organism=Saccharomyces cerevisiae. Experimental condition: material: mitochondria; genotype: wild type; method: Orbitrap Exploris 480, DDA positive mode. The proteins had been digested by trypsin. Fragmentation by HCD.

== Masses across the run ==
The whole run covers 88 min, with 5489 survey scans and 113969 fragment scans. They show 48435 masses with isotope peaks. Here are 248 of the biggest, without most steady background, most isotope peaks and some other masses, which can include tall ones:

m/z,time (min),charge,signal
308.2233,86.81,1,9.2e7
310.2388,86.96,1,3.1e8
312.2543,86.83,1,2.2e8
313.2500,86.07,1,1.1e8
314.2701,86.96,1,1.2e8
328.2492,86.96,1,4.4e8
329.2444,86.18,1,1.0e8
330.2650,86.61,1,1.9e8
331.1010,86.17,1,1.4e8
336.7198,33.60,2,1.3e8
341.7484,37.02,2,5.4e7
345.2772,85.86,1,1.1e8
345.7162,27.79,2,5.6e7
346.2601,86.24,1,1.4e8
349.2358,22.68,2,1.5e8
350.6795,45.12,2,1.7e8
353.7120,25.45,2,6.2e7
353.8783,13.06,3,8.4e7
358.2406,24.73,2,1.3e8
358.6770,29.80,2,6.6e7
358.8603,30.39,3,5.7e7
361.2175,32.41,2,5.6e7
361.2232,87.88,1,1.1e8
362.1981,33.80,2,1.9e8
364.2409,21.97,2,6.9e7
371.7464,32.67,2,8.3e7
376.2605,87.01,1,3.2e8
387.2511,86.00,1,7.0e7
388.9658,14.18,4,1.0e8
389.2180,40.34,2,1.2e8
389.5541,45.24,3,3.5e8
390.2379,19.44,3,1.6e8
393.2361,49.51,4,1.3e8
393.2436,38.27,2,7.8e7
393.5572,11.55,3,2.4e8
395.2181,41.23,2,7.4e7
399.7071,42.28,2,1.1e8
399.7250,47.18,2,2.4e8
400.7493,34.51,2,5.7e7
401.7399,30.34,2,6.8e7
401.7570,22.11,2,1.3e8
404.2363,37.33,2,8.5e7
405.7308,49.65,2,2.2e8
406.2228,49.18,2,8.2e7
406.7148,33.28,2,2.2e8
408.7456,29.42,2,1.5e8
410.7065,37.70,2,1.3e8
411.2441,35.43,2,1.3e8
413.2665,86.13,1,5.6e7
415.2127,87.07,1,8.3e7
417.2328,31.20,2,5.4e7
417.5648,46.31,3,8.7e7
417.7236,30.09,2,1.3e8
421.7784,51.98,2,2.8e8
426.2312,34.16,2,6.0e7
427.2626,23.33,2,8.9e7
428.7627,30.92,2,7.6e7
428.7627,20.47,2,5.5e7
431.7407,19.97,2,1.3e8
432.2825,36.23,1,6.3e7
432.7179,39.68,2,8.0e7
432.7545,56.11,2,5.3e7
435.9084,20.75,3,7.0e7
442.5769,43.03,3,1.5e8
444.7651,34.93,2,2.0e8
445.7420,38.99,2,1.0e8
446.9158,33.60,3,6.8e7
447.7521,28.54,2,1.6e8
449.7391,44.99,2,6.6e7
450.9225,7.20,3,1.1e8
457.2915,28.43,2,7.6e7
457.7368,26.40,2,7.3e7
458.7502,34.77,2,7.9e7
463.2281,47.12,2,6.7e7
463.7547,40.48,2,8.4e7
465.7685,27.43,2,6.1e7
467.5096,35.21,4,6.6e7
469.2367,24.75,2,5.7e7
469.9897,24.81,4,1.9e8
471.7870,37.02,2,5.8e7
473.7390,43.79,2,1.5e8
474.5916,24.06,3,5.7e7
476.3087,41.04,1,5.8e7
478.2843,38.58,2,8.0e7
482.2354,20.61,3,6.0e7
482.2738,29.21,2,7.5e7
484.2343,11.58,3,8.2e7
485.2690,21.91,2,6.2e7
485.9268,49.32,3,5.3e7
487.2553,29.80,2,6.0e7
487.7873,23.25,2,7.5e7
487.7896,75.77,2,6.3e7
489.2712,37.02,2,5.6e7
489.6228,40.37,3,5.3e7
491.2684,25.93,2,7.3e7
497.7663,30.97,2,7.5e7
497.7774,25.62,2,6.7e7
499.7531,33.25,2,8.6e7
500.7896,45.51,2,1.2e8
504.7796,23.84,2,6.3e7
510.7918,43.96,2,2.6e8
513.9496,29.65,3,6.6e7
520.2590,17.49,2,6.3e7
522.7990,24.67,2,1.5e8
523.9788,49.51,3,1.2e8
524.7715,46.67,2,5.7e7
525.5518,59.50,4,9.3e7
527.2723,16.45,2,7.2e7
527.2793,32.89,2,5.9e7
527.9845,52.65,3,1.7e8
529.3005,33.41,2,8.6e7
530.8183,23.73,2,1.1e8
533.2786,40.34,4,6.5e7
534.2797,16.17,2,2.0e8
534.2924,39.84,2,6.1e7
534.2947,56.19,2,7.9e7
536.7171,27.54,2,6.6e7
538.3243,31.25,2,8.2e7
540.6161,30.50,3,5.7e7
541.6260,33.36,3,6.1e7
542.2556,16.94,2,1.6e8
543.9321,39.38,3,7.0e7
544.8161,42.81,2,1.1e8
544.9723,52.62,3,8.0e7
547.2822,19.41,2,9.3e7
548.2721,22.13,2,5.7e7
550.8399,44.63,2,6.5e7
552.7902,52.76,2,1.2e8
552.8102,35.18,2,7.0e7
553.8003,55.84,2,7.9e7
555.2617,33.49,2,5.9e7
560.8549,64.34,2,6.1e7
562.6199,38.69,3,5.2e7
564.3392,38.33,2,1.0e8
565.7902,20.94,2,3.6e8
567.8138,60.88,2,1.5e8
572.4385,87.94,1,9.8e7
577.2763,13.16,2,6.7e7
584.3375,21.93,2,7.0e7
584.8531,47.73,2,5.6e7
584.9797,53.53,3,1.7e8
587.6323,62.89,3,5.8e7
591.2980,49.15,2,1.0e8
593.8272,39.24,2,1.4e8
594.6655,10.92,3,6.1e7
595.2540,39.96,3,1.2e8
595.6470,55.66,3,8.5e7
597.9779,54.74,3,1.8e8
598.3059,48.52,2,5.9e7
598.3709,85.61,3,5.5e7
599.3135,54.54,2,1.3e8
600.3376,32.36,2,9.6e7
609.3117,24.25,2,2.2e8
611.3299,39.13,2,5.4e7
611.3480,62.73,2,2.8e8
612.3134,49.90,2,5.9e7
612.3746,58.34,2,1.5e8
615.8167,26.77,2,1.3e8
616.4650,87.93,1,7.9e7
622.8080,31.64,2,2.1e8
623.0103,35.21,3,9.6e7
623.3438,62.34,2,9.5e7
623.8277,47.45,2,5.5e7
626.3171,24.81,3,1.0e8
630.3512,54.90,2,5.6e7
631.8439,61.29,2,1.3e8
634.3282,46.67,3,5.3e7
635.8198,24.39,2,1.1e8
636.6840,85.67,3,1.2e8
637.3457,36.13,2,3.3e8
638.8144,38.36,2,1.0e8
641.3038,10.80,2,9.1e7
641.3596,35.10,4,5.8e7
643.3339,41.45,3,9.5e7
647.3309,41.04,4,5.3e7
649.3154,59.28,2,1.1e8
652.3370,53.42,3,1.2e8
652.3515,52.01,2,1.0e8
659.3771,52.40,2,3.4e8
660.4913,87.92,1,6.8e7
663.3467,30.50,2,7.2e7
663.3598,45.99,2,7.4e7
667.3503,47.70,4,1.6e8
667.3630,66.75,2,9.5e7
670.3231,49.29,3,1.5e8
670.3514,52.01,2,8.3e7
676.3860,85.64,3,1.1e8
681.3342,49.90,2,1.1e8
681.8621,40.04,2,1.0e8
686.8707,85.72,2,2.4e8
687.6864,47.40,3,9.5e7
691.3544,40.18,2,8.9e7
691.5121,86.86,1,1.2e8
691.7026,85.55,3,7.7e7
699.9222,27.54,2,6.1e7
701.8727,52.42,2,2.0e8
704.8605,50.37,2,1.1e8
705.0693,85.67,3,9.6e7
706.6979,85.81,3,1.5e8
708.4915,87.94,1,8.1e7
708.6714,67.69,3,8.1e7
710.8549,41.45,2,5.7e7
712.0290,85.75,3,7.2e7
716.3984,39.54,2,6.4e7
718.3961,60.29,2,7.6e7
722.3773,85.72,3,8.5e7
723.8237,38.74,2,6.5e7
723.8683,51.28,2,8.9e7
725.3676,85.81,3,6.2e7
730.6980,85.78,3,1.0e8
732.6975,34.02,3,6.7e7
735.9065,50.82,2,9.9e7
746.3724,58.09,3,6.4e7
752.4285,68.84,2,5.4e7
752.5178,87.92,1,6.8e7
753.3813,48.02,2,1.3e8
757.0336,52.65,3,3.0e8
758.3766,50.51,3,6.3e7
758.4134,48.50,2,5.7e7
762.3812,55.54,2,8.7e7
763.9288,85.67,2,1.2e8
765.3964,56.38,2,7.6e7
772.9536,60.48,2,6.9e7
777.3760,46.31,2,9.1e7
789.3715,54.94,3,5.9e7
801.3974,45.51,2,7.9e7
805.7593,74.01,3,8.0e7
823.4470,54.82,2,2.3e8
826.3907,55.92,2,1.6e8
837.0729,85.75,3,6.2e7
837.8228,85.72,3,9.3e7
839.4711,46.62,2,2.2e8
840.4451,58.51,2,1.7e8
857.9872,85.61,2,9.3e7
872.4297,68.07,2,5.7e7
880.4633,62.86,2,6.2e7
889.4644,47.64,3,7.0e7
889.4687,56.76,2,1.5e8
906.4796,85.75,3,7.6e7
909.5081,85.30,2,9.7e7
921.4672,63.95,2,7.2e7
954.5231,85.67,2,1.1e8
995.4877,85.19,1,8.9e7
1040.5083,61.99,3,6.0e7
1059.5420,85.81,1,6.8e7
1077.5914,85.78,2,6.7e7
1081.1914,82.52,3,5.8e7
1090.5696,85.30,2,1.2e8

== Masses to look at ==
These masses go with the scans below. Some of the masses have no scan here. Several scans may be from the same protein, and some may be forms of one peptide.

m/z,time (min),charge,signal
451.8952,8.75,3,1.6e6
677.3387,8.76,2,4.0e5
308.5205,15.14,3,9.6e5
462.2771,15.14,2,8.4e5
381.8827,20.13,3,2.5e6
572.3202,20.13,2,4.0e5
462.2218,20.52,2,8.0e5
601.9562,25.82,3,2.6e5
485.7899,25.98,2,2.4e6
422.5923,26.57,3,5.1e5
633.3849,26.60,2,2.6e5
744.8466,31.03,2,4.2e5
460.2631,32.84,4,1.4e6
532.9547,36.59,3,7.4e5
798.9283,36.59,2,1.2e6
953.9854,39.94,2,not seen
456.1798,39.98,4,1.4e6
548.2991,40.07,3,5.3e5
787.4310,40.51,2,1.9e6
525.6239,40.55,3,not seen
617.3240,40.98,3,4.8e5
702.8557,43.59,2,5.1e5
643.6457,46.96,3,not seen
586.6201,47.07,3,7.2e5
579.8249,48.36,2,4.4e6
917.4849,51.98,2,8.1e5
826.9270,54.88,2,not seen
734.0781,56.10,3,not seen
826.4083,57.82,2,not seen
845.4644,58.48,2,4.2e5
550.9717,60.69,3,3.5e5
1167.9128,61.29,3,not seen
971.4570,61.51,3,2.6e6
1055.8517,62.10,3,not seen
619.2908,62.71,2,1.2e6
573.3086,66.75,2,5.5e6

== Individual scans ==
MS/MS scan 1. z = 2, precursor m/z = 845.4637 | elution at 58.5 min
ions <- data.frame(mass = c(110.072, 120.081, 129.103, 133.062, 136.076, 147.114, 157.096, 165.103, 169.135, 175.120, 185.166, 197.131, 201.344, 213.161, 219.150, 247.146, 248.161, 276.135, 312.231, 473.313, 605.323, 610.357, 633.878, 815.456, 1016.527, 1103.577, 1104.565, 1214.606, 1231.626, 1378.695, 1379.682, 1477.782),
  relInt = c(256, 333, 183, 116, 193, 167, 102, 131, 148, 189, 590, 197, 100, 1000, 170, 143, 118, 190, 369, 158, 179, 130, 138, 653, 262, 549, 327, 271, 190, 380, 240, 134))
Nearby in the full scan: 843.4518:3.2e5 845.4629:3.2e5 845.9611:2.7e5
Likeliest peptide: IVVFQSSNPLLEDTK
Reliability: secure, 99%
Runners-up: none close
Protein: MIOREX complex component 4 (MRX4, Q12467)
Peak assignments:
147.114,y_1+
248.161,y_2+
605.323,y_5+
815.456,y_7+
1016.527,y_9+
1103.577,y_10+
1231.626,y_11+
1378.695,y_12+
1477.782,y_13+
213.161,b_2+
312.231,b_3+
129.103,y_1-H2O+
1214.606,y_11-NH3+
185.166,a_2+
219.150,int(VF-CO)
247.146,int(VF)
276.135,int(FQ)
120.081,immonium F

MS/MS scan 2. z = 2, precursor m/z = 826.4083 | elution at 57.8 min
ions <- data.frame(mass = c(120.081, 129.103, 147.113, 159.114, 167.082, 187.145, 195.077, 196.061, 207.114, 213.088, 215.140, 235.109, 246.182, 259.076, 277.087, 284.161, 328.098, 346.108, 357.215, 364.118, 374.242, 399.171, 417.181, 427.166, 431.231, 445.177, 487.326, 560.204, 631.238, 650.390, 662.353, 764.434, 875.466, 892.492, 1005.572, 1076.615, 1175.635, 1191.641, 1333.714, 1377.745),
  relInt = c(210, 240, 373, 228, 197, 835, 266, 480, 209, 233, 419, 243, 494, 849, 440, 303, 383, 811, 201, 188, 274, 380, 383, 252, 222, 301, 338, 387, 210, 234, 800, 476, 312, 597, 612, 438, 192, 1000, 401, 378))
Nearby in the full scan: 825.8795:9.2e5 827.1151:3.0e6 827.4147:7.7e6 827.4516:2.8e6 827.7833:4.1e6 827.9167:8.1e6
Likeliest peptide: unidentified

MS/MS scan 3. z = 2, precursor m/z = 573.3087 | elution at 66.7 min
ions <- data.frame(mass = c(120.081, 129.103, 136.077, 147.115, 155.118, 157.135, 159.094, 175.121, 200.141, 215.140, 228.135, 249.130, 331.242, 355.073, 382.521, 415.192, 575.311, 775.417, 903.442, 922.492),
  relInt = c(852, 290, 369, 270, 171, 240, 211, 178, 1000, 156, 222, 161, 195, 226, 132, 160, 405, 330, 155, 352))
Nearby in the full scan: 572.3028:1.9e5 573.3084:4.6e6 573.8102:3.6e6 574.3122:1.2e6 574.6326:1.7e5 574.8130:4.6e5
Likeliest peptide: not identified

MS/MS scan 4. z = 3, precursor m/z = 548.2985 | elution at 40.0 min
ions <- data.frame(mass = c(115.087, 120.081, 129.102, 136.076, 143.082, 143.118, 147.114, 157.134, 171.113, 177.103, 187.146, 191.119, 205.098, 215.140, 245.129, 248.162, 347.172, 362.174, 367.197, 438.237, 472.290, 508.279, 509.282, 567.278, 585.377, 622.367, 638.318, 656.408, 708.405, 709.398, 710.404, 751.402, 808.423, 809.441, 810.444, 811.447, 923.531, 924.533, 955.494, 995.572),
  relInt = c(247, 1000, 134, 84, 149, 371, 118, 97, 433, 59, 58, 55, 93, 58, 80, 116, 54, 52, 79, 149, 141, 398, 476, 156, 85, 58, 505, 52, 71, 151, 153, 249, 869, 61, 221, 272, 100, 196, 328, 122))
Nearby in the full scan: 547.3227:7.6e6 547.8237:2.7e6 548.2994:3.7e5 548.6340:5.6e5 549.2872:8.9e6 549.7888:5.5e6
Likeliest peptide: QREELETTALSLPR
Reliability: uncertain, 60%
Runners-up: anything else - uncertain, 40%
Protein: COX3 mRNA-specific translational activator PET494 (PET494, P07390), if the peptide is right
Peak assignments:
472.290,y_4+
585.377,y_5+
656.408,y_6+
638.318,b_5-H2O+

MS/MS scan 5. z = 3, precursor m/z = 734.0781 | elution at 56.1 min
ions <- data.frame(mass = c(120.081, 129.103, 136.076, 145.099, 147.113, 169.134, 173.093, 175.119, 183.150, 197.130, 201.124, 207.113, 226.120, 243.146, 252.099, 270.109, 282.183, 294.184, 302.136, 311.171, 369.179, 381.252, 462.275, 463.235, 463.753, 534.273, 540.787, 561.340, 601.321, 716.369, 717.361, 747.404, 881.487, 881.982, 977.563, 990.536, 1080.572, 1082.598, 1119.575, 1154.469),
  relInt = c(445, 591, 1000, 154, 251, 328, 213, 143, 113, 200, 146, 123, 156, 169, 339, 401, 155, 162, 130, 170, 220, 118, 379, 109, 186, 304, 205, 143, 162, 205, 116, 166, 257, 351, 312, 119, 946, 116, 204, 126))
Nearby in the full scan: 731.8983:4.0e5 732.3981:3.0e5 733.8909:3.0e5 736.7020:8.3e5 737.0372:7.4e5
Likeliest peptide: PVNKPIAVYVEDKADVPAFK
Reliability: secure, 99%
Runners-up: none close
Protein: Dihydrolipoyllysine-residue acetyltransferase component of pyruvate dehydrogenase complex, mitochondrial (LAT1, P12695)
Peak assignments:
147.113,y_1+
294.184,y_2+
462.275,y_4+
561.340,y_5+
747.404,y_7+
990.536,y_9+
1119.575,y_10+
881.487,y_16++
197.130,b_2+
311.171,b_3+
129.103,y_1-H2O+
601.321,y_11-NH3++
169.134,a_2+
282.183,int(PIA)
381.252,int(PIAV)
120.081,immonium F
136.076,immonium Y
881.982,y_16++ M+1

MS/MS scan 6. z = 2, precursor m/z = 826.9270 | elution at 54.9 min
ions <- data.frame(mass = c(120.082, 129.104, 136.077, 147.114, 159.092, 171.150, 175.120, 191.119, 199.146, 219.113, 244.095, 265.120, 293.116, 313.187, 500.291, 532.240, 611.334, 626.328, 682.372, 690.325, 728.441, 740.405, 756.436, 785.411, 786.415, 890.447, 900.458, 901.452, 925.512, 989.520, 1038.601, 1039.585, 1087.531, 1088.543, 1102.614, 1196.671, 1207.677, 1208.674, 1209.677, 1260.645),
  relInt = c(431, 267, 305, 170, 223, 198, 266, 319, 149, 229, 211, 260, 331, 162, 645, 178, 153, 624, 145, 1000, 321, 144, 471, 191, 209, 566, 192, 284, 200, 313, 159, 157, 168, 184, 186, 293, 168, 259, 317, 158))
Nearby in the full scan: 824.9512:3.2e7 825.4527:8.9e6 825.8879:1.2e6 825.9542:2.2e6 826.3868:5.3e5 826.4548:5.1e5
Likeliest peptide: EYVSALVSIPSPM[Oxidation]SR picked at isotope +1
Reliability: secure, 99%
Runners-up: none close
Protein: [Pyruvate dehydrogenase [acetyl-transferring]]-phosphatase 1, mitochondrial (PTC5, Q12511)
Peak assignments:
175.120,y_1+
690.325,y_6+
890.447,y_8+
989.520,y_9+
1102.614,y_10+
1260.645,y_12+
293.116,b_2+
626.328,y_6-CH4SO+
785.411,y_7-H2O+
925.512,y_9-CH4SO+
1038.601,y_10-CH4SO+
1196.671,y_12-CH4SO+
532.240,b_5-H2O+
265.120,a_2+
136.077,immonium Y
786.415,y_7-H2O+ M+1

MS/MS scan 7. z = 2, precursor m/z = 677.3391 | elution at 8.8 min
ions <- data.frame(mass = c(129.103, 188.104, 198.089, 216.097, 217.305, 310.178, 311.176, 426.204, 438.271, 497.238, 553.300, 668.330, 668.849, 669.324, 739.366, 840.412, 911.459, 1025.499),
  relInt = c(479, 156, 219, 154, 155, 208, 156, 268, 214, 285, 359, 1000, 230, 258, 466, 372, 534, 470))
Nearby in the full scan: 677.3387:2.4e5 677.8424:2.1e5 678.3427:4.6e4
Likeliest peptide: QSLNATAN[Deamidated]DKYK
Reliability: secure, 99%
Runners-up: none close
Protein: Dihydrolipoyllysine-residue acetyltransferase component of pyruvate dehydrogenase complex, mitochondrial (LAT1, P12695)
Peak assignments:
310.178,y_2+
438.271,y_3+
553.300,y_4+
668.330,y_5+
739.366,y_6+
840.412,y_7+
911.459,y_8+
1025.499,y_9+
216.097,b_2+
129.103,y_1-H2O+
198.089,b_2-H2O+
311.176,b_3-H2O+
426.204,b_4-NH3+
497.238,b_5-NH3+
669.324,b_7-NH3+
188.104,a_2+

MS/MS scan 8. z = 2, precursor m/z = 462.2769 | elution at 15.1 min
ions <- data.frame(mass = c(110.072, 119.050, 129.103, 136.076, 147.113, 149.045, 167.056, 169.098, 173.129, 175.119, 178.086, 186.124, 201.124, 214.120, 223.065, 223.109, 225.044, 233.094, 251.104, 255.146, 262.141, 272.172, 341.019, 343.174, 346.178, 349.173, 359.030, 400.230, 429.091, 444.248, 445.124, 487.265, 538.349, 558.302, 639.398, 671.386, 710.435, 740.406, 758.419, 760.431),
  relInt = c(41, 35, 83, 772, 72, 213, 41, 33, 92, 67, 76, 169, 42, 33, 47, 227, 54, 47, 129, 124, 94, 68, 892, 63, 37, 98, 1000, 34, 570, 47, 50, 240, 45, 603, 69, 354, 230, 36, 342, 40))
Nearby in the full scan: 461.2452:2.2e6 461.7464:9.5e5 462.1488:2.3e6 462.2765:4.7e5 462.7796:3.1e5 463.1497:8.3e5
Likeliest peptide: NVATHLIR
Reliability: probable, 90%
Runners-up: none close
Protein: [Pyruvate dehydrogenase [acetyl-transferring]]-phosphatase 1, mitochondrial (PTC5, Q12511)
Peak assignments:
175.119,y_1+
538.349,y_4+
639.398,y_5+
710.435,y_6+
214.120,b_2+
186.124,a_2+
110.072,immonium H
Looks chimeric with: YSIASQPR [z=2] - b_2+ 251.104, y_2+ 272.172, y_3+ 400.230, y_4+ 487.265, y_5+ 558.302, y_6+ 671.386, y_7+ 758.419

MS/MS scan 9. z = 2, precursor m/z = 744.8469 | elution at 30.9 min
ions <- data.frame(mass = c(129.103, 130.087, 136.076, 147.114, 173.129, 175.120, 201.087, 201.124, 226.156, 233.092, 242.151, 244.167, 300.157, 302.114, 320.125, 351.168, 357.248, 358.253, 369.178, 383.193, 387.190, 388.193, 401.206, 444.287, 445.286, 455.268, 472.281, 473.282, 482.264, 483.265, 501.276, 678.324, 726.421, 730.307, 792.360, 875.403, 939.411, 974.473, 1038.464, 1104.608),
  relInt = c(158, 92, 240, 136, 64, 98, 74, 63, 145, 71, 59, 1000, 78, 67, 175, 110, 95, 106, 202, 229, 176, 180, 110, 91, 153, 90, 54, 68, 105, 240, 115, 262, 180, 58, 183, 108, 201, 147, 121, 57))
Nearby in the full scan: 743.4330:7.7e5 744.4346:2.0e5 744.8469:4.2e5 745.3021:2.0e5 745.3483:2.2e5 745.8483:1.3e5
Likeliest peptide: YSSIVM[Oxidation]NPYNER
Reliability: probable, 90%
Runners-up: none close
Protein: COX3 mRNA-specific translational activator PET494 (PET494, P07390)
Peak assignments:
175.120,y_1+
678.324,y_5+
792.360,y_6+
939.411,y_7+
1038.464,y_8+
875.403,y_7-CH4SO+
974.473,y_8-CH4SO+
233.092,b_2-H2O+
320.125,b_3-H2O+
136.076,immonium Y

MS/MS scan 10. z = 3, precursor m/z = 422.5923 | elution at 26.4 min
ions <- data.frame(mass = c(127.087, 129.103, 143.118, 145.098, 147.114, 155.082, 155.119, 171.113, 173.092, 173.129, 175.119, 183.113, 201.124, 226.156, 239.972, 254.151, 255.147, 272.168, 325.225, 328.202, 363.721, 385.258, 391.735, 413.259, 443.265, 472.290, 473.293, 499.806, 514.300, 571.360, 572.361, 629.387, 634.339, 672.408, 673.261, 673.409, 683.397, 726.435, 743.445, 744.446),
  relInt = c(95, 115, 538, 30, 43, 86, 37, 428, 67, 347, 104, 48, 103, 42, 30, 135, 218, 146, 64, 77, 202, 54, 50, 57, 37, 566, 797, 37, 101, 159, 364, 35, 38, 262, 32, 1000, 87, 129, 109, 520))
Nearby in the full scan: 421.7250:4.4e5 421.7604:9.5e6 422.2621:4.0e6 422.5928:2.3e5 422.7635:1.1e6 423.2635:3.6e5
Likeliest peptide: GPILAATKPLER
Reliability: secure, 99%
Runners-up: none close
Protein: Mitochondrial distribution and morphology protein 12 (MDM12, Q92328)
Peak assignments:
175.119,y_1+
514.300,y_4+
743.445,y_6+
443.265,y_8++
499.806,y_9++
155.082,b_2+
473.293,b_10-NH3++
127.087,a_2+
Looks chimeric with: VATVSLPR [z=2] - b_2+ 171.113, y_3+ 385.258, y_4+ 472.290, y_5+ 571.360, y_6+ 672.408

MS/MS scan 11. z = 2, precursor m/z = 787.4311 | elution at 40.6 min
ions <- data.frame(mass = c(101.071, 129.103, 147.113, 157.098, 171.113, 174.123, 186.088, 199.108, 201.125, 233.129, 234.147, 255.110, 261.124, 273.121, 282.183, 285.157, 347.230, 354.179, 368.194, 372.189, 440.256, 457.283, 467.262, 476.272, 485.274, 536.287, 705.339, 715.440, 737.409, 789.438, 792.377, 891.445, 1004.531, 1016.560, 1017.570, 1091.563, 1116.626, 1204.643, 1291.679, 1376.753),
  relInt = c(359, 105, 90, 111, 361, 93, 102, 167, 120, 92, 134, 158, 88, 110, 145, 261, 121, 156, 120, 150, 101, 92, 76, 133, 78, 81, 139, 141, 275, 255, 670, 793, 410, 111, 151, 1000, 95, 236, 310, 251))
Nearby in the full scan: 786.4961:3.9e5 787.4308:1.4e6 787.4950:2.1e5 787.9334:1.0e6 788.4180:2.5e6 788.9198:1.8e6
Likeliest peptide: TPPYVTAEPVITSAK
Reliability: probable, 90%
Runners-up: none close
Protein: [Pyruvate dehydrogenase [acetyl-transferring]]-phosphatase 1, mitochondrial (PTC5, Q12511)
Peak assignments:
147.113,y_1+
715.440,y_7+
1016.560,y_10+
199.108,b_2+
129.103,y_1-H2O+
201.125,y_2-NH3+
171.113,a_2+

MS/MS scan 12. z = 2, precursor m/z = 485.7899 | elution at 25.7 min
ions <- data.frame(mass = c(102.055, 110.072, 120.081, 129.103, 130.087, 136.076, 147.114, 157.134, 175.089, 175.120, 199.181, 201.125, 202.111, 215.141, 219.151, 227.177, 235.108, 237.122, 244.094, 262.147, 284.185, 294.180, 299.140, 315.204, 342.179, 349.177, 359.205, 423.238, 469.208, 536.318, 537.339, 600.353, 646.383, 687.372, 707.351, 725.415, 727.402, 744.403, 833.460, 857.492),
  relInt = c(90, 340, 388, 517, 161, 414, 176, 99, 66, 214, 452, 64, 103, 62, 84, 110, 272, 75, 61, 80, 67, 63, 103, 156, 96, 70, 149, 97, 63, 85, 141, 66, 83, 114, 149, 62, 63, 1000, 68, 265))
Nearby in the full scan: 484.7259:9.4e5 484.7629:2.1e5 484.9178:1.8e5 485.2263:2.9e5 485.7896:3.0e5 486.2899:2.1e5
Likeliest peptide: ILGSLQPSR
Reliability: secure, 99%
Runners-up: none close
Protein: [Pyruvate dehydrogenase [acetyl-transferring]]-phosphatase 1, mitochondrial (PTC5, Q12511)
Peak assignments:
175.120,y_1+
262.147,y_2+
359.205,y_3+
600.353,y_5+
687.372,y_6+
744.403,y_7+
857.492,y_8+
227.177,b_2+
342.179,y_3-NH3+
199.181,a_2+

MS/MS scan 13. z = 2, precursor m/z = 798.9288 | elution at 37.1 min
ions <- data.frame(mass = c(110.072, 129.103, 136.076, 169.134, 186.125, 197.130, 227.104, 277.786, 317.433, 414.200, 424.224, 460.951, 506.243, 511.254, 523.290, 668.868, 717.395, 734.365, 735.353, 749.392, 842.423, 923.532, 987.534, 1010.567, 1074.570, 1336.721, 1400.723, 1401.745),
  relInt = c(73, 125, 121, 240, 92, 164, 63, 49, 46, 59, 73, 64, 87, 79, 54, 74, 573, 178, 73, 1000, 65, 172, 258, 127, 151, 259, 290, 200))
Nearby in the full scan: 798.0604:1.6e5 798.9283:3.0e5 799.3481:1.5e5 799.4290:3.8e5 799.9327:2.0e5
Likeliest peptide: VPPTQSPALSIPM[Oxidation]SR
Reliability: probable, 90%
Runners-up: none close
Protein: Altered inheritance of mitochondria protein 19, mitochondrial (AIM19, P40502)
Peak assignments:
506.243,y_4+
987.534,y_9+
1074.570,y_10+
1400.723,y_13+
749.392,y_14++
197.130,b_2+
523.290,b_5+
923.532,y_9-CH4SO+
1010.567,y_10-CH4SO+
1336.721,y_13-CH4SO+
717.395,y_14-CH4SO++
169.134,a_2+
414.200,int(PTQS)
424.224,int(PPTQ)
511.254,int(PPTQS)

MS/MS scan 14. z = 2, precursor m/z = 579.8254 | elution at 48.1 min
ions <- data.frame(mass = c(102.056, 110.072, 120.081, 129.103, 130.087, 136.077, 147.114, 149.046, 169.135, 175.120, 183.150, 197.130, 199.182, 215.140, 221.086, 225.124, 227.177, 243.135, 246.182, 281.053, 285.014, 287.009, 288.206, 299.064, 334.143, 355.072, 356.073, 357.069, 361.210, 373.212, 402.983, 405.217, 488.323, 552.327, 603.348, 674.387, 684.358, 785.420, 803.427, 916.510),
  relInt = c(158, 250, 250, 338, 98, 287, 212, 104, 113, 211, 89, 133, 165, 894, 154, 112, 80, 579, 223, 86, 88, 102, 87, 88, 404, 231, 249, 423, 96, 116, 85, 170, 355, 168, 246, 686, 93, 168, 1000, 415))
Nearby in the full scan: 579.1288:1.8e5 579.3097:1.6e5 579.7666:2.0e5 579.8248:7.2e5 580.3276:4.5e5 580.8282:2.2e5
Likeliest peptide: ELIEADSIIR
Reliability: secure, 99%
Runners-up: none close
Protein: Serine--tRNA ligase, mitochondrial (DIA4, P38705)
Peak assignments:
175.120,y_1+
288.206,y_2+
488.323,y_4+
603.348,y_5+
674.387,y_6+
803.427,y_7+
916.510,y_8+
243.135,b_2+
785.420,y_7-H2O+
225.124,b_2-H2O+
102.056,a_1+
215.140,a_2+
199.182,int(LI-CO)
227.177,int(LI)

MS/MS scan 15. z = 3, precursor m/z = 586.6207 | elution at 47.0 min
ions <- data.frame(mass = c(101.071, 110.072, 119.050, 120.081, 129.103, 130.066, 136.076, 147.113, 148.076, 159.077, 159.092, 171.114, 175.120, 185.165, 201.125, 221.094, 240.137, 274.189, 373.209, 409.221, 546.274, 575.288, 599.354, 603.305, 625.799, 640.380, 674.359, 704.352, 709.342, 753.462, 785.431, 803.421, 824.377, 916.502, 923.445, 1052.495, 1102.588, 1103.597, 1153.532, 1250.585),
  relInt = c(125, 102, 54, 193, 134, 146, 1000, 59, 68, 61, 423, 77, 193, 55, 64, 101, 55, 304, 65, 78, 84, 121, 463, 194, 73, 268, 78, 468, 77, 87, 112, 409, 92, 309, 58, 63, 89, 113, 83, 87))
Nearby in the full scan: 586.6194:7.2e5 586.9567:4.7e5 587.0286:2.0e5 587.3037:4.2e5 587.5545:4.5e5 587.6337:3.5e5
Likeliest peptide: YGTGNYWLVTGHYAR
Reliability: secure, 99%
Runners-up: none close
Protein: Mitochondrial tRNA-specific 2-thiouridylase 1 (SLM3, Q12093)
Peak assignments:
175.120,y_1+
409.221,y_3+
546.274,y_4+
603.305,y_5+
704.352,y_6+
803.421,y_7+
916.502,y_8+
1102.588,y_9+
221.094,b_2+
159.077,int(GT)
201.125,int(VT)
110.072,immonium H
136.076,immonium Y
159.092,immonium W
1103.597,y_9+ M+1

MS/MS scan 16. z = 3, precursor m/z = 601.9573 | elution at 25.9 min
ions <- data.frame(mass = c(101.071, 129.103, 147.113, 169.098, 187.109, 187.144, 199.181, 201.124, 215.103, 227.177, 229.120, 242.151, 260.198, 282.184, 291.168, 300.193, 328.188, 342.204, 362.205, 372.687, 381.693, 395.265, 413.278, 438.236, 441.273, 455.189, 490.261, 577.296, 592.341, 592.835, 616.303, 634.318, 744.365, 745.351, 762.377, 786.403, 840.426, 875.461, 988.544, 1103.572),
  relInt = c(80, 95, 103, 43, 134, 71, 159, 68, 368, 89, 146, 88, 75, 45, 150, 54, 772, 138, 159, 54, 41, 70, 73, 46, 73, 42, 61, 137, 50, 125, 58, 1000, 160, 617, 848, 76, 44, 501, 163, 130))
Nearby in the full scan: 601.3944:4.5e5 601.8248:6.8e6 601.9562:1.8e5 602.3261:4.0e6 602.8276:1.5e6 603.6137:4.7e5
Likeliest peptide: no peptide assigned
Several fragments fit a peptide of similar m/z: VDLLQGSQAGSK [z=2] - y_1+ 147.113, b_2+ 215.103, y_3+ 291.168, b_3+ 328.188, y_4+ 362.205, b_4+ 441.273, y_5+ 490.261, y_6+ 577.296, y_7+ 634.318, y_8+ 762.377, y_9+ 875.461, y_10+ 988.544, y_11+ 1103.572

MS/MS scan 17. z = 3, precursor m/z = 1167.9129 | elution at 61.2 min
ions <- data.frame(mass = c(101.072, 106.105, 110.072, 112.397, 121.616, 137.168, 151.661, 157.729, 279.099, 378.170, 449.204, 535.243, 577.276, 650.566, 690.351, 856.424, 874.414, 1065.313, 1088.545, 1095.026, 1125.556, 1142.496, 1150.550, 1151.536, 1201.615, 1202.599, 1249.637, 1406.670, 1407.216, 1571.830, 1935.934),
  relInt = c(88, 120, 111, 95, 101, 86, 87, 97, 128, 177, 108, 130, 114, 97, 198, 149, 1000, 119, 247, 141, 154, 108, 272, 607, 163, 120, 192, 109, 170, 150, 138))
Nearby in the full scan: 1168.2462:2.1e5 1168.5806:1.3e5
Likeliest peptide: YDVAQLPSNHPIEDDHVEQIITIPIESEDGK
Reliability: probable, 90%
Runners-up: none close
Protein: [Pyruvate dehydrogenase [acetyl-transferring]]-phosphatase 1, mitochondrial (PTC5, Q12511)
Peak assignments:
535.243,y_5+
1088.545,y_10+
1201.615,y_11+
1571.830,y_14+
1406.670,y_25++
279.099,b_2+
378.170,b_3+
449.204,b_4+
690.351,b_6+
874.414,b_8+
856.424,b_8-H2O+
101.072,immonium Q
110.072,immonium H

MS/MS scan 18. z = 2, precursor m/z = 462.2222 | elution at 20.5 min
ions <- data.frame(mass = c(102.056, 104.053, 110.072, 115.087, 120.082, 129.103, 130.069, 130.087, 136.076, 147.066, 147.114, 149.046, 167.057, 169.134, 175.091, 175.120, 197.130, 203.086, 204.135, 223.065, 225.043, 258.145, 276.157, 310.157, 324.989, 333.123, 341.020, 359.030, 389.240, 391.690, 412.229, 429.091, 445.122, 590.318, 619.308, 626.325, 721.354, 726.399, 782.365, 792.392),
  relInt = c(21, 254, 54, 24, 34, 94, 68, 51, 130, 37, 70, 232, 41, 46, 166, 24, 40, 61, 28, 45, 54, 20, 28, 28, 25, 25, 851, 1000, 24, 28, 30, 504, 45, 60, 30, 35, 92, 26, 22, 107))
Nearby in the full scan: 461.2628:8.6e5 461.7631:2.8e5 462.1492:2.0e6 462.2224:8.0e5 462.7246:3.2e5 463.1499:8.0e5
Likeliest peptide: MAMSNLEK
Reliability: secure, 99%
Runners-up: none close
Protein: Peroxisomal acyl-coenzyme A thioester hydrolase 1 (TES1, P41903)
Peak assignments:
147.114,y_1+
276.157,y_2+
389.240,y_3+
590.318,y_5+
721.354,y_6+
792.392,y_7+
203.086,b_2+
129.103,y_1-H2O+
130.087,y_1-NH3+
258.145,y_2-H2O+
175.091,a_2+
333.123,int(MSN)
102.056,immonium E
104.053,immonium M

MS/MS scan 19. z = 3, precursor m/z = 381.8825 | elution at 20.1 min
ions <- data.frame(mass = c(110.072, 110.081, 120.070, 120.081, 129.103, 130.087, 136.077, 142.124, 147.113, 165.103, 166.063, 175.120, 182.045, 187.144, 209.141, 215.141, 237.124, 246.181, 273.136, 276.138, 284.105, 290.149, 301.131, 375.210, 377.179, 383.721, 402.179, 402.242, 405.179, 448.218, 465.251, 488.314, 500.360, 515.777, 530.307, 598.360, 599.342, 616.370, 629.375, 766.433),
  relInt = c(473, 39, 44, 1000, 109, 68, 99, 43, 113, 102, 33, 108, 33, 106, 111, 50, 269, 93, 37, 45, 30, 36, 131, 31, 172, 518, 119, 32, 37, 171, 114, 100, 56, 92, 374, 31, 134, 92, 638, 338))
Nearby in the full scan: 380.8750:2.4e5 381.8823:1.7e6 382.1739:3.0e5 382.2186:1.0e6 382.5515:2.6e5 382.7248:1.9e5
Likeliest peptide: ITYHVQNLR
Reliability: secure, 99%
Runners-up: none close
Protein: Peroxisomal acyl-coenzyme A thioester hydrolase 1 (TES1, P41903)
Peak assignments:
175.120,y_1+
530.307,y_4+
629.375,y_5+
766.433,y_6+
383.721,y_6++
465.251,y_7++
515.777,y_8++
215.141,b_2+
375.210,y_6-NH3++
187.144,a_2+
273.136,int(YH-CO)
301.131,int(YH)
402.179,int(TYH)
110.072,immonium H
136.077,immonium Y

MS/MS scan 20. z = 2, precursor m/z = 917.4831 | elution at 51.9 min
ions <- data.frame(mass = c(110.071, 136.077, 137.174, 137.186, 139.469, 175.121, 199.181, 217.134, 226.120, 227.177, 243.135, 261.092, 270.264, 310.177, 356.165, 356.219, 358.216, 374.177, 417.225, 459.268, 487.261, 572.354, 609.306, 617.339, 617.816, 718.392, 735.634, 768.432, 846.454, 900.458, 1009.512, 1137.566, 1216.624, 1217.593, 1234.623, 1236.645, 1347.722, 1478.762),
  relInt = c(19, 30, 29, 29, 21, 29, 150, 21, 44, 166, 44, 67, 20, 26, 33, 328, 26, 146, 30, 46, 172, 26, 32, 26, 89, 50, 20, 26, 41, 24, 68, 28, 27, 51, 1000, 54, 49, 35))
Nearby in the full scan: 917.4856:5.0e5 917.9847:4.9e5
Likeliest peptide: IIEMIPQYQTSIQNR
Reliability: secure, 99%
Runners-up: none close
Protein: Serine--tRNA ligase, mitochondrial (DIA4, P38705)
Peak assignments:
175.121,y_1+
417.225,y_3+
617.339,y_5+
718.392,y_6+
846.454,y_7+
1009.512,y_8+
1137.566,y_9+
1234.623,y_10+
617.816,y_10++
1347.722,y_11+
1478.762,y_12+
227.177,b_2+
356.219,b_3+
487.261,b_4+
1216.624,y_10-H2O+
1217.593,y_10-NH3+
609.306,y_10-NH3++
199.181,a_2+
459.268,a_4+
226.120,int(PQ)
243.135,int(IE)
261.092,int(EM)
356.165,int(IEM-H2O)
374.177,int(IEM)
136.077,immonium Y

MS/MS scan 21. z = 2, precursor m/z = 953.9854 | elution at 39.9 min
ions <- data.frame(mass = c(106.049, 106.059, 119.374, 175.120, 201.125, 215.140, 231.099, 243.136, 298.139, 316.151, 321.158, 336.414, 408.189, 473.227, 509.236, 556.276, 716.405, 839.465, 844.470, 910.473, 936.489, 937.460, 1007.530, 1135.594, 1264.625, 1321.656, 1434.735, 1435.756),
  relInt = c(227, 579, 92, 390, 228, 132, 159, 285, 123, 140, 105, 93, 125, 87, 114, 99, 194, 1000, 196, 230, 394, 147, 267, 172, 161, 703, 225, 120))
Likeliest peptide: IETEIGEQYQGQGSVLR
Reliability: secure, 99%
Runners-up: none close
Protein: Mitochondrial distribution and morphology protein 12 (MDM12, Q92328)
Peak assignments:
175.120,y_1+
716.405,y_7+
844.470,y_8+
1007.530,y_9+
1135.594,y_10+
1264.625,y_11+
1321.656,y_12+
1434.735,y_13+
243.136,b_2+
473.227,b_4+
215.140,a_2+
231.099,int(ET)

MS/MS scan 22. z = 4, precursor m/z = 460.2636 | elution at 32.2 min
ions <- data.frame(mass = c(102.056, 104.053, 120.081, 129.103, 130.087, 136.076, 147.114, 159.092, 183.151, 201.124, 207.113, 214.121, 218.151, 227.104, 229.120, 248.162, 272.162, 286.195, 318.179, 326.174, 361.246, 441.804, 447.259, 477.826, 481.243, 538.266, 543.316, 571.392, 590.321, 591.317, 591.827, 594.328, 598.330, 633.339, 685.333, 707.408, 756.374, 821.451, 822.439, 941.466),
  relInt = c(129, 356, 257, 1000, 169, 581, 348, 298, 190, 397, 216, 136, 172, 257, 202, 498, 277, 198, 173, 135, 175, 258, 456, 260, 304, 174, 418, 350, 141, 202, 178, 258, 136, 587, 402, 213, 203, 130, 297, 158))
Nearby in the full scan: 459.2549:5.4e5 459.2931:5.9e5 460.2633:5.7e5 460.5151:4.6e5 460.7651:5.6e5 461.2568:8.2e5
Likeliest peptide: IKEVDGKPLSDLPEVAK
Reliability: probable, 90%
Runners-up: none close
Protein: [Pyruvate dehydrogenase [acetyl-transferring]]-phosphatase 1, mitochondrial (PTC5, Q12511)
Peak assignments:
147.114,y_1+
218.151,y_2+
543.316,y_5+
272.162,y_5++
591.827,b_11++
129.103,y_1-H2O+
130.087,y_1-NH3+
201.124,y_2-NH3+
102.056,immonium E

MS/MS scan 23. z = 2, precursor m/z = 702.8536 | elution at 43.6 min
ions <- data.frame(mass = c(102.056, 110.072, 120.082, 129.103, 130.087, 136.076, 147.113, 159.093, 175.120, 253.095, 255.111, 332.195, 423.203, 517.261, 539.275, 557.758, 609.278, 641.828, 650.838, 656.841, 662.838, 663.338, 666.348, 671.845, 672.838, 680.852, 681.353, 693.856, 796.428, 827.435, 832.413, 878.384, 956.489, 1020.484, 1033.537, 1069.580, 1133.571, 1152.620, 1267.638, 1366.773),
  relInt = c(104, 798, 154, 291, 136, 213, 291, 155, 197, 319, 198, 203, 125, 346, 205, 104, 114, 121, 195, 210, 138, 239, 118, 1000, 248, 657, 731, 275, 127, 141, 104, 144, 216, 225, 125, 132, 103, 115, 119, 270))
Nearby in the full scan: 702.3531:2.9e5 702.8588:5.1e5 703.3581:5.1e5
Likeliest peptide: HDGLWSYTIGQK
Reliability: secure, 99%
Runners-up: none close
Protein: Mitochondrial tRNA-specific 2-thiouridylase 1 (SLM3, Q12093)
Peak assignments:
147.113,y_1+
332.195,y_3+
796.428,y_7+
1152.620,y_10+
1267.638,y_11+
253.095,b_2+
423.203,b_4+
609.278,b_5+
129.103,y_1-H2O+
130.087,y_1-NH3+
693.856,parent-H2O++
110.072,immonium H
136.076,immonium Y
159.093,immonium W

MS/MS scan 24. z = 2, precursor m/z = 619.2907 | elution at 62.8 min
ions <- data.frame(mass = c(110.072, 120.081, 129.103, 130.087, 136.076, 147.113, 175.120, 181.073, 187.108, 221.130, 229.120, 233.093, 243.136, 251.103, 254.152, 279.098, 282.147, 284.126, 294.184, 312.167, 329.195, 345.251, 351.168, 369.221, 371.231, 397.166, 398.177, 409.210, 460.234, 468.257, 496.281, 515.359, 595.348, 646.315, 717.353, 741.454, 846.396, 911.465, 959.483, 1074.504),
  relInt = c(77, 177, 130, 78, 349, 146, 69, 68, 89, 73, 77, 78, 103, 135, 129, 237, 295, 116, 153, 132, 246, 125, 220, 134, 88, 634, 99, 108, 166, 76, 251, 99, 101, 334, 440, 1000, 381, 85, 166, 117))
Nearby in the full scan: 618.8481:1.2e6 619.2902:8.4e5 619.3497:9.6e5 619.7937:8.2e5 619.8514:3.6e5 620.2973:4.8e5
Likeliest peptide: YDIEAWMPGR
Reliability: secure, 99%
Runners-up: none close
Protein: Serine--tRNA ligase, mitochondrial (DIA4, P38705)
Peak assignments:
175.120,y_1+
329.195,y_3+
460.234,y_4+
646.315,y_5+
717.353,y_6+
846.396,y_7+
959.483,y_8+
1074.504,y_9+
279.098,b_2+
312.167,y_3-NH3+
251.103,a_2+
136.076,immonium Y

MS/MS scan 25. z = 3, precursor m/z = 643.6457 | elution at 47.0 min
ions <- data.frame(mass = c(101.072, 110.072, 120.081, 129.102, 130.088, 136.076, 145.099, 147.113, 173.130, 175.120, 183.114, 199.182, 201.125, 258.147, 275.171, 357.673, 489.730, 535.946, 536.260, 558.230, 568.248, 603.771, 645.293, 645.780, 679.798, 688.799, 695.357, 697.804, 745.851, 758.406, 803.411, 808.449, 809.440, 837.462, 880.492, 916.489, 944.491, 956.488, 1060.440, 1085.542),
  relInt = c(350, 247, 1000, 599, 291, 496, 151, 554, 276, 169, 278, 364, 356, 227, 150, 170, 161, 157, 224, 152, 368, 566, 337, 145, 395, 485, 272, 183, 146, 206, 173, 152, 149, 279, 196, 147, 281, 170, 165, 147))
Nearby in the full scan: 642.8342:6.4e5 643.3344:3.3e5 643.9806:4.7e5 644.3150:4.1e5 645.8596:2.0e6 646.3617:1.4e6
Likeliest peptide: [Gln->pyro-Glu]-QPDPHRYEEATSLFQK
Reliability: secure, 99%
Runners-up: none close
Protein: Peroxisomal acyl-coenzyme A thioester hydrolase 1 (TES1, P41903)
Peak assignments:
147.113,y_1+
275.171,y_2+
803.411,y_13++
535.946,y_13+++
558.230,b_5+
357.673,b_6++
568.248,b_9++
603.771,b_10++
697.804,b_12++
129.102,y_1-H2O+
130.088,y_1-NH3+
258.147,y_2-NH3+
645.293,b_11-H2O++
645.780,b_11-NH3++
688.799,b_12-H2O++
173.130,int(SL-CO)
183.114,int(SL-H2O)
201.125,int(SL)
101.072,immonium Q
110.072,immonium H
120.081,immonium F
136.076,immonium Y

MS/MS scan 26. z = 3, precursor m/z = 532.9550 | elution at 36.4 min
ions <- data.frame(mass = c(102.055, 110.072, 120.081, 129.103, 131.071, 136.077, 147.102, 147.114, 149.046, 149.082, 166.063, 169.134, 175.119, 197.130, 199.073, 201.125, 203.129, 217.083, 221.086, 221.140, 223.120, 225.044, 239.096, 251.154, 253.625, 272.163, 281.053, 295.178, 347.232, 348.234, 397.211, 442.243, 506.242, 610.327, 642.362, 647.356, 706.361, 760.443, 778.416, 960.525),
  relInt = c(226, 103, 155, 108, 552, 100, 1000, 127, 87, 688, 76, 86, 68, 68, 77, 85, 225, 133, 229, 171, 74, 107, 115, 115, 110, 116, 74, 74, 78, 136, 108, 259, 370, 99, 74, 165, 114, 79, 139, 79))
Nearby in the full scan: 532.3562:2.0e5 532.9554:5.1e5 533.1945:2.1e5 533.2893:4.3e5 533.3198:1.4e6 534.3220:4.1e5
Likeliest peptide: VPPTQSPALSIPM[Oxidation]SR
Reliability: probable, 90%
Runners-up: none close
Protein: Altered inheritance of mitochondria protein 19, mitochondrial (AIM19, P40502)
Peak assignments:
175.119,y_1+
506.242,y_4+
253.625,y_4++
706.361,y_6+
197.130,b_2+
610.327,b_6+
778.416,b_8+
442.243,y_4-CH4SO+
642.362,y_6-CH4SO+
960.525,b_10-H2O+
169.134,a_2+

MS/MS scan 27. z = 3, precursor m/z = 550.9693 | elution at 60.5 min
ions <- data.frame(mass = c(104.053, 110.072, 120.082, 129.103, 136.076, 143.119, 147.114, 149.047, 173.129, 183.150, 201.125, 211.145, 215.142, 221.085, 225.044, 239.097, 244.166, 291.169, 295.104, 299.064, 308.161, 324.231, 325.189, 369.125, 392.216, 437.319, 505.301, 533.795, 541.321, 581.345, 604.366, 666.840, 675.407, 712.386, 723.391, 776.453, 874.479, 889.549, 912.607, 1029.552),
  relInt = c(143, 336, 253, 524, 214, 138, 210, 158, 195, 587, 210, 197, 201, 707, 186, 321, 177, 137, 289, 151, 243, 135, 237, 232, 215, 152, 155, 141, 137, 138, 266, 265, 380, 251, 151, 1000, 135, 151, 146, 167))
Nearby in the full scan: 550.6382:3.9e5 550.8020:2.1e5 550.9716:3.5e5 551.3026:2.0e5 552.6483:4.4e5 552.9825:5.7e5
Likeliest peptide: none found

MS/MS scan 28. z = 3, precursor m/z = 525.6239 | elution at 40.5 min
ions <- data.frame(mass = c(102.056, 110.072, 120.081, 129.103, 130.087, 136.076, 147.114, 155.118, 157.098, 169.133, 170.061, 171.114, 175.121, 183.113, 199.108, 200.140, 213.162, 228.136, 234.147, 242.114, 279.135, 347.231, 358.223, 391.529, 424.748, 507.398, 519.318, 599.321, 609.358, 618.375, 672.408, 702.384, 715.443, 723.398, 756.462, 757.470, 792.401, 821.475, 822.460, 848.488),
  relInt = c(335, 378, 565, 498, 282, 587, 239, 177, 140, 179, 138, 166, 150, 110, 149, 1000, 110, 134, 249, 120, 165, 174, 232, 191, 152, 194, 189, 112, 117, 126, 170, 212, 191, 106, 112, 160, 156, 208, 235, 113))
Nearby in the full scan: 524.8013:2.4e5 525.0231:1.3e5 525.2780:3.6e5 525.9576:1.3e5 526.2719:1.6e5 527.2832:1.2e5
Likeliest peptide: TPPYVTAEPVITSAK picked at isotope +1
Reliability: probable, 90%
Runners-up: none close
Protein: [Pyruvate dehydrogenase [acetyl-transferring]]-phosphatase 1, mitochondrial (PTC5, Q12511)
Peak assignments:
147.114,y_1+
519.318,y_5+
618.375,y_6+
715.443,y_7+
358.223,y_7++
199.108,b_2+
129.103,y_1-H2O+
130.087,y_1-NH3+
200.140,y_2-H2O+
171.114,a_2+
102.056,immonium E
136.076,immonium Y

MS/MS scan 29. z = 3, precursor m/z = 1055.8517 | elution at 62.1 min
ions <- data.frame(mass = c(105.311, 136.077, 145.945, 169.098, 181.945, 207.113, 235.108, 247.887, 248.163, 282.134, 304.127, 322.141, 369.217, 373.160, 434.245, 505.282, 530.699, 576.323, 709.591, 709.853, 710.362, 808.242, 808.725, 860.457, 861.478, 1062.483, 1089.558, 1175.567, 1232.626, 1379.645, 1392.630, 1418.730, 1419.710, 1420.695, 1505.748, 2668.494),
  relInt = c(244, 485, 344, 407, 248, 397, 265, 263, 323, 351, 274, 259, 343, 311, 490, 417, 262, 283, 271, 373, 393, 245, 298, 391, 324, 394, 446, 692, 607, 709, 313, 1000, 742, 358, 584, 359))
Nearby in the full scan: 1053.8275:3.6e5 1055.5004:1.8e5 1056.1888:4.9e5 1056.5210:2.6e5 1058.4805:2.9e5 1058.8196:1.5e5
Likeliest peptide: YASYPEHTIIGM[Oxidation]PALSPTMTQGNLAAWTK
Reliability: probable, 90%
Runners-up: none close
Protein: Dihydrolipoyllysine-residue acetyltransferase component of pyruvate dehydrogenase complex, mitochondrial (LAT1, P12695)
Peak assignments:
248.163,y_2+
434.245,y_3+
505.282,y_4+
576.323,y_5+
860.457,y_8+
1089.558,y_10+
1418.730,y_13+
709.853,y_13++
1505.748,y_14+
235.108,b_2+
322.141,b_3+
1062.483,b_9+
1175.567,b_10+
1379.645,b_12+
304.127,b_3-H2O+
207.113,a_2+
169.098,int(PA)
369.217,int(PALS)
136.077,immonium Y
710.362,y_13++ M+1

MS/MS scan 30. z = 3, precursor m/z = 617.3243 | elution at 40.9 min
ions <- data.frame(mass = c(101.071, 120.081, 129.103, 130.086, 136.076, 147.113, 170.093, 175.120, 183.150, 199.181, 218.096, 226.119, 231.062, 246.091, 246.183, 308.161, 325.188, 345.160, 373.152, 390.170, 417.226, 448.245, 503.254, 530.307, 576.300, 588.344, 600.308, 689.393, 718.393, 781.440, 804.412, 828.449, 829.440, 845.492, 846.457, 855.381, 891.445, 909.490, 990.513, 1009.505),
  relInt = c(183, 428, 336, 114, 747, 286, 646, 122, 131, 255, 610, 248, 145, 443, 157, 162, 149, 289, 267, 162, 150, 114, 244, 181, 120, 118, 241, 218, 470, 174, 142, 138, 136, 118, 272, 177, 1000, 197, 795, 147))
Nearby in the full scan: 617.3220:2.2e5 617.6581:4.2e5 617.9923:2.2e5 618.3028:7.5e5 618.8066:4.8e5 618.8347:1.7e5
Compared with scan 20, this peptide measures about 16.00 Da heavier. The peaks in common include scan 20's y_1+, y_3+, y_6+, y_7+ and y_8+. Shifted by that mass: scan 20's b_4+ to 503.254.
Likeliest peptide: IIEM[Oxidation]IPQYQTSIQNR
Reliability: secure, 99%
Runners-up: none close
Protein: Serine--tRNA ligase, mitochondrial (DIA4, P38705)
Peak assignments:
175.120,y_1+
417.226,y_3+
530.307,y_4+
718.393,y_6+
846.457,y_7+
1009.505,y_8+
503.254,b_4+
600.308,y_5-NH3+
828.449,y_7-H2O+
199.181,a_2+
390.170,int(IEM[Oxidation])
101.071,immonium Q
136.076,immonium Y

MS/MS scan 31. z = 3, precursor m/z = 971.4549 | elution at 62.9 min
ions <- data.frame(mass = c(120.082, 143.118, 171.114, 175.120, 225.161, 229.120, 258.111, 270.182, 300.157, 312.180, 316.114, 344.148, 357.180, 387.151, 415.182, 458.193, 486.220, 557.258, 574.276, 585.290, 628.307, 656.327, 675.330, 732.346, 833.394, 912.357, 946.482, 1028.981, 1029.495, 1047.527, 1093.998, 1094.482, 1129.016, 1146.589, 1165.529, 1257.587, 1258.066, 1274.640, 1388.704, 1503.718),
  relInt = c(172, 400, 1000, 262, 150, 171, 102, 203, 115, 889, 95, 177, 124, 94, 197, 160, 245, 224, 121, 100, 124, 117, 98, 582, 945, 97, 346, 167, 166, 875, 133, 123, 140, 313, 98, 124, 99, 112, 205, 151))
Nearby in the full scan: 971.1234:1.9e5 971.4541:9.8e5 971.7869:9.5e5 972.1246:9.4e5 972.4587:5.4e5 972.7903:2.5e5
Likeliest peptide: VAVEDAAAEN[Deamidated]GFSFDNQVTITGTFDHR
Reliability: probable, 90%
Runners-up: none close
Protein: Dihydrolipoyllysine-residue acetyltransferase component of pyruvate dehydrogenase complex, mitochondrial (LAT1, P12695)
Peak assignments:
175.120,y_1+
312.180,y_2+
574.276,y_4+
675.330,y_5+
732.346,y_6+
833.394,y_7+
946.482,y_8+
1047.527,y_9+
1146.589,y_10+
1388.704,y_12+
1503.718,y_13+
1028.981,y_18++
1129.016,y_20++
171.114,b_2+
270.182,b_3+
585.290,b_6+
656.327,b_7+
143.118,a_2+
229.120,int(VE)
258.111,int(DAA)
300.157,int(AVE)
316.114,int(EDA)
344.148,int(VED)
387.151,int(EDAA)
415.182,int(AVED)
120.082,immonium F

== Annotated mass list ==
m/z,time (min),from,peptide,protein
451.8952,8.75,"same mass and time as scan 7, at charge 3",QSLNATAN[Deamidated]DKYK,LAT1
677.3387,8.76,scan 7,QSLNATAN[Deamidated]DKYK,LAT1
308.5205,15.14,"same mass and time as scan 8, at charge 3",NVATHLIR,PTC5
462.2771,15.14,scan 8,NVATHLIR,PTC5
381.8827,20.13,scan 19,ITYHVQNLR,TES1
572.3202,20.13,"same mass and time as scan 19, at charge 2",ITYHVQNLR,TES1
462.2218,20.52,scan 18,MAMSNLEK,TES1
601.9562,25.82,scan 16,unlabelled,-
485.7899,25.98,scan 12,ILGSLQPSR,PTC5
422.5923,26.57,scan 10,GPILAATKPLER,MDM12
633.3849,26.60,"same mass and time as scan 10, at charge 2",GPILAATKPLER,MDM12
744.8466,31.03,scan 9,YSSIVM[Oxidation]NPYNER,PET494
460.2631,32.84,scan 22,IKEVDGKPLSDLPEVAK,PTC5
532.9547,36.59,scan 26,VPPTQSPALSIPM[Oxidation]SR,AIM19
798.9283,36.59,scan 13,VPPTQSPALSIPM[Oxidation]SR,AIM19
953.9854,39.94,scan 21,IETEIGEQYQGQGSVLR,MDM12
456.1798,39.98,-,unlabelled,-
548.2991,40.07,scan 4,QREELETTALSLPR (uncertain),"PET494, if the peptide is right"
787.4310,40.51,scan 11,TPPYVTAEPVITSAK,PTC5
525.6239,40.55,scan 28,TPPYVTAEPVITSAK picked at isotope +1,PTC5
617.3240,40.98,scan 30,IIEM[Oxidation]IPQYQTSIQNR,DIA4
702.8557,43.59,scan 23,HDGLWSYTIGQK,SLM3
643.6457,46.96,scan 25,[Gln->pyro-Glu]-QPDPHRYEEATSLFQK,TES1
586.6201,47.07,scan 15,YGTGNYWLVTGHYAR,SLM3
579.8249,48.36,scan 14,ELIEADSIIR,DIA4
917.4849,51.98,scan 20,IIEMIPQYQTSIQNR,DIA4
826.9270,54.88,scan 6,EYVSALVSIPSPM[Oxidation]SR picked at isotope +1,PTC5
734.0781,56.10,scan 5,PVNKPIAVYVEDKADVPAFK,LAT1
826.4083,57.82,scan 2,unlabelled,-
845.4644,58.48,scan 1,IVVFQSSNPLLEDTK,MRX4
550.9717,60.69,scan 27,unlabelled,-
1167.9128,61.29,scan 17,YDVAQLPSNHPIEDDHVEQIITIPIESEDGK,PTC5
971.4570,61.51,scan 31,VAVEDAAAEN[Deamidated]GFSFDNQVTITGTFDHR,LAT1
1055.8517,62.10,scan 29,YASYPEHTIIGM[Oxidation]PALSPTMTQGNLAAWTK,LAT1
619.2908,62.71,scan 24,YDIEAWMPGR,DIA4
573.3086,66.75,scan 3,unlabelled,-

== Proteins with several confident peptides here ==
- Scans 5, 7, 29 and 31: 4 peptides of Dihydrolipoyllysine-residue acetyltransferase component of pyruvate dehydrogenase complex, mitochondrial (LAT1, P12695). These scans cover residues 28-56, 101-120, 293-304 and 430-456 of its 482 residues.
- Scans 6, 8, 11, 12, 17, 22 and 28: 6 peptides of [Pyruvate dehydrogenase [acetyl-transferring]]-phosphatase 1, mitochondrial (PTC5, Q12511). These scans cover residues 154-184, 352-360, 369-385, 397-411, 499-506 and 516-530 of its 572 residues.
- Scans 10 and 21: 2 peptides of Mitochondrial distribution and morphology protein 12 (MDM12, Q92328). These scans cover residues 199-210 and 219-235 of its 271 residues.
- Scans 14, 20, 24 and 30: 3 peptides of Serine--tRNA ligase, mitochondrial (DIA4, P38705). These scans cover residues 26-50 and 357-366 of its 446 residues.
- Scans 15 and 23: 2 peptides of Mitochondrial tRNA-specific 2-thiouridylase 1 (SLM3, Q12093). These scans cover residues 144-158 and 270-281 of its 417 residues.
- Scans 18, 19 and 25: 3 peptides of Peroxisomal acyl-coenzyme A thioester hydrolase 1 (TES1, P41903). These scans cover residues 6-13, 80-88 and 138-153 of its 349 residues.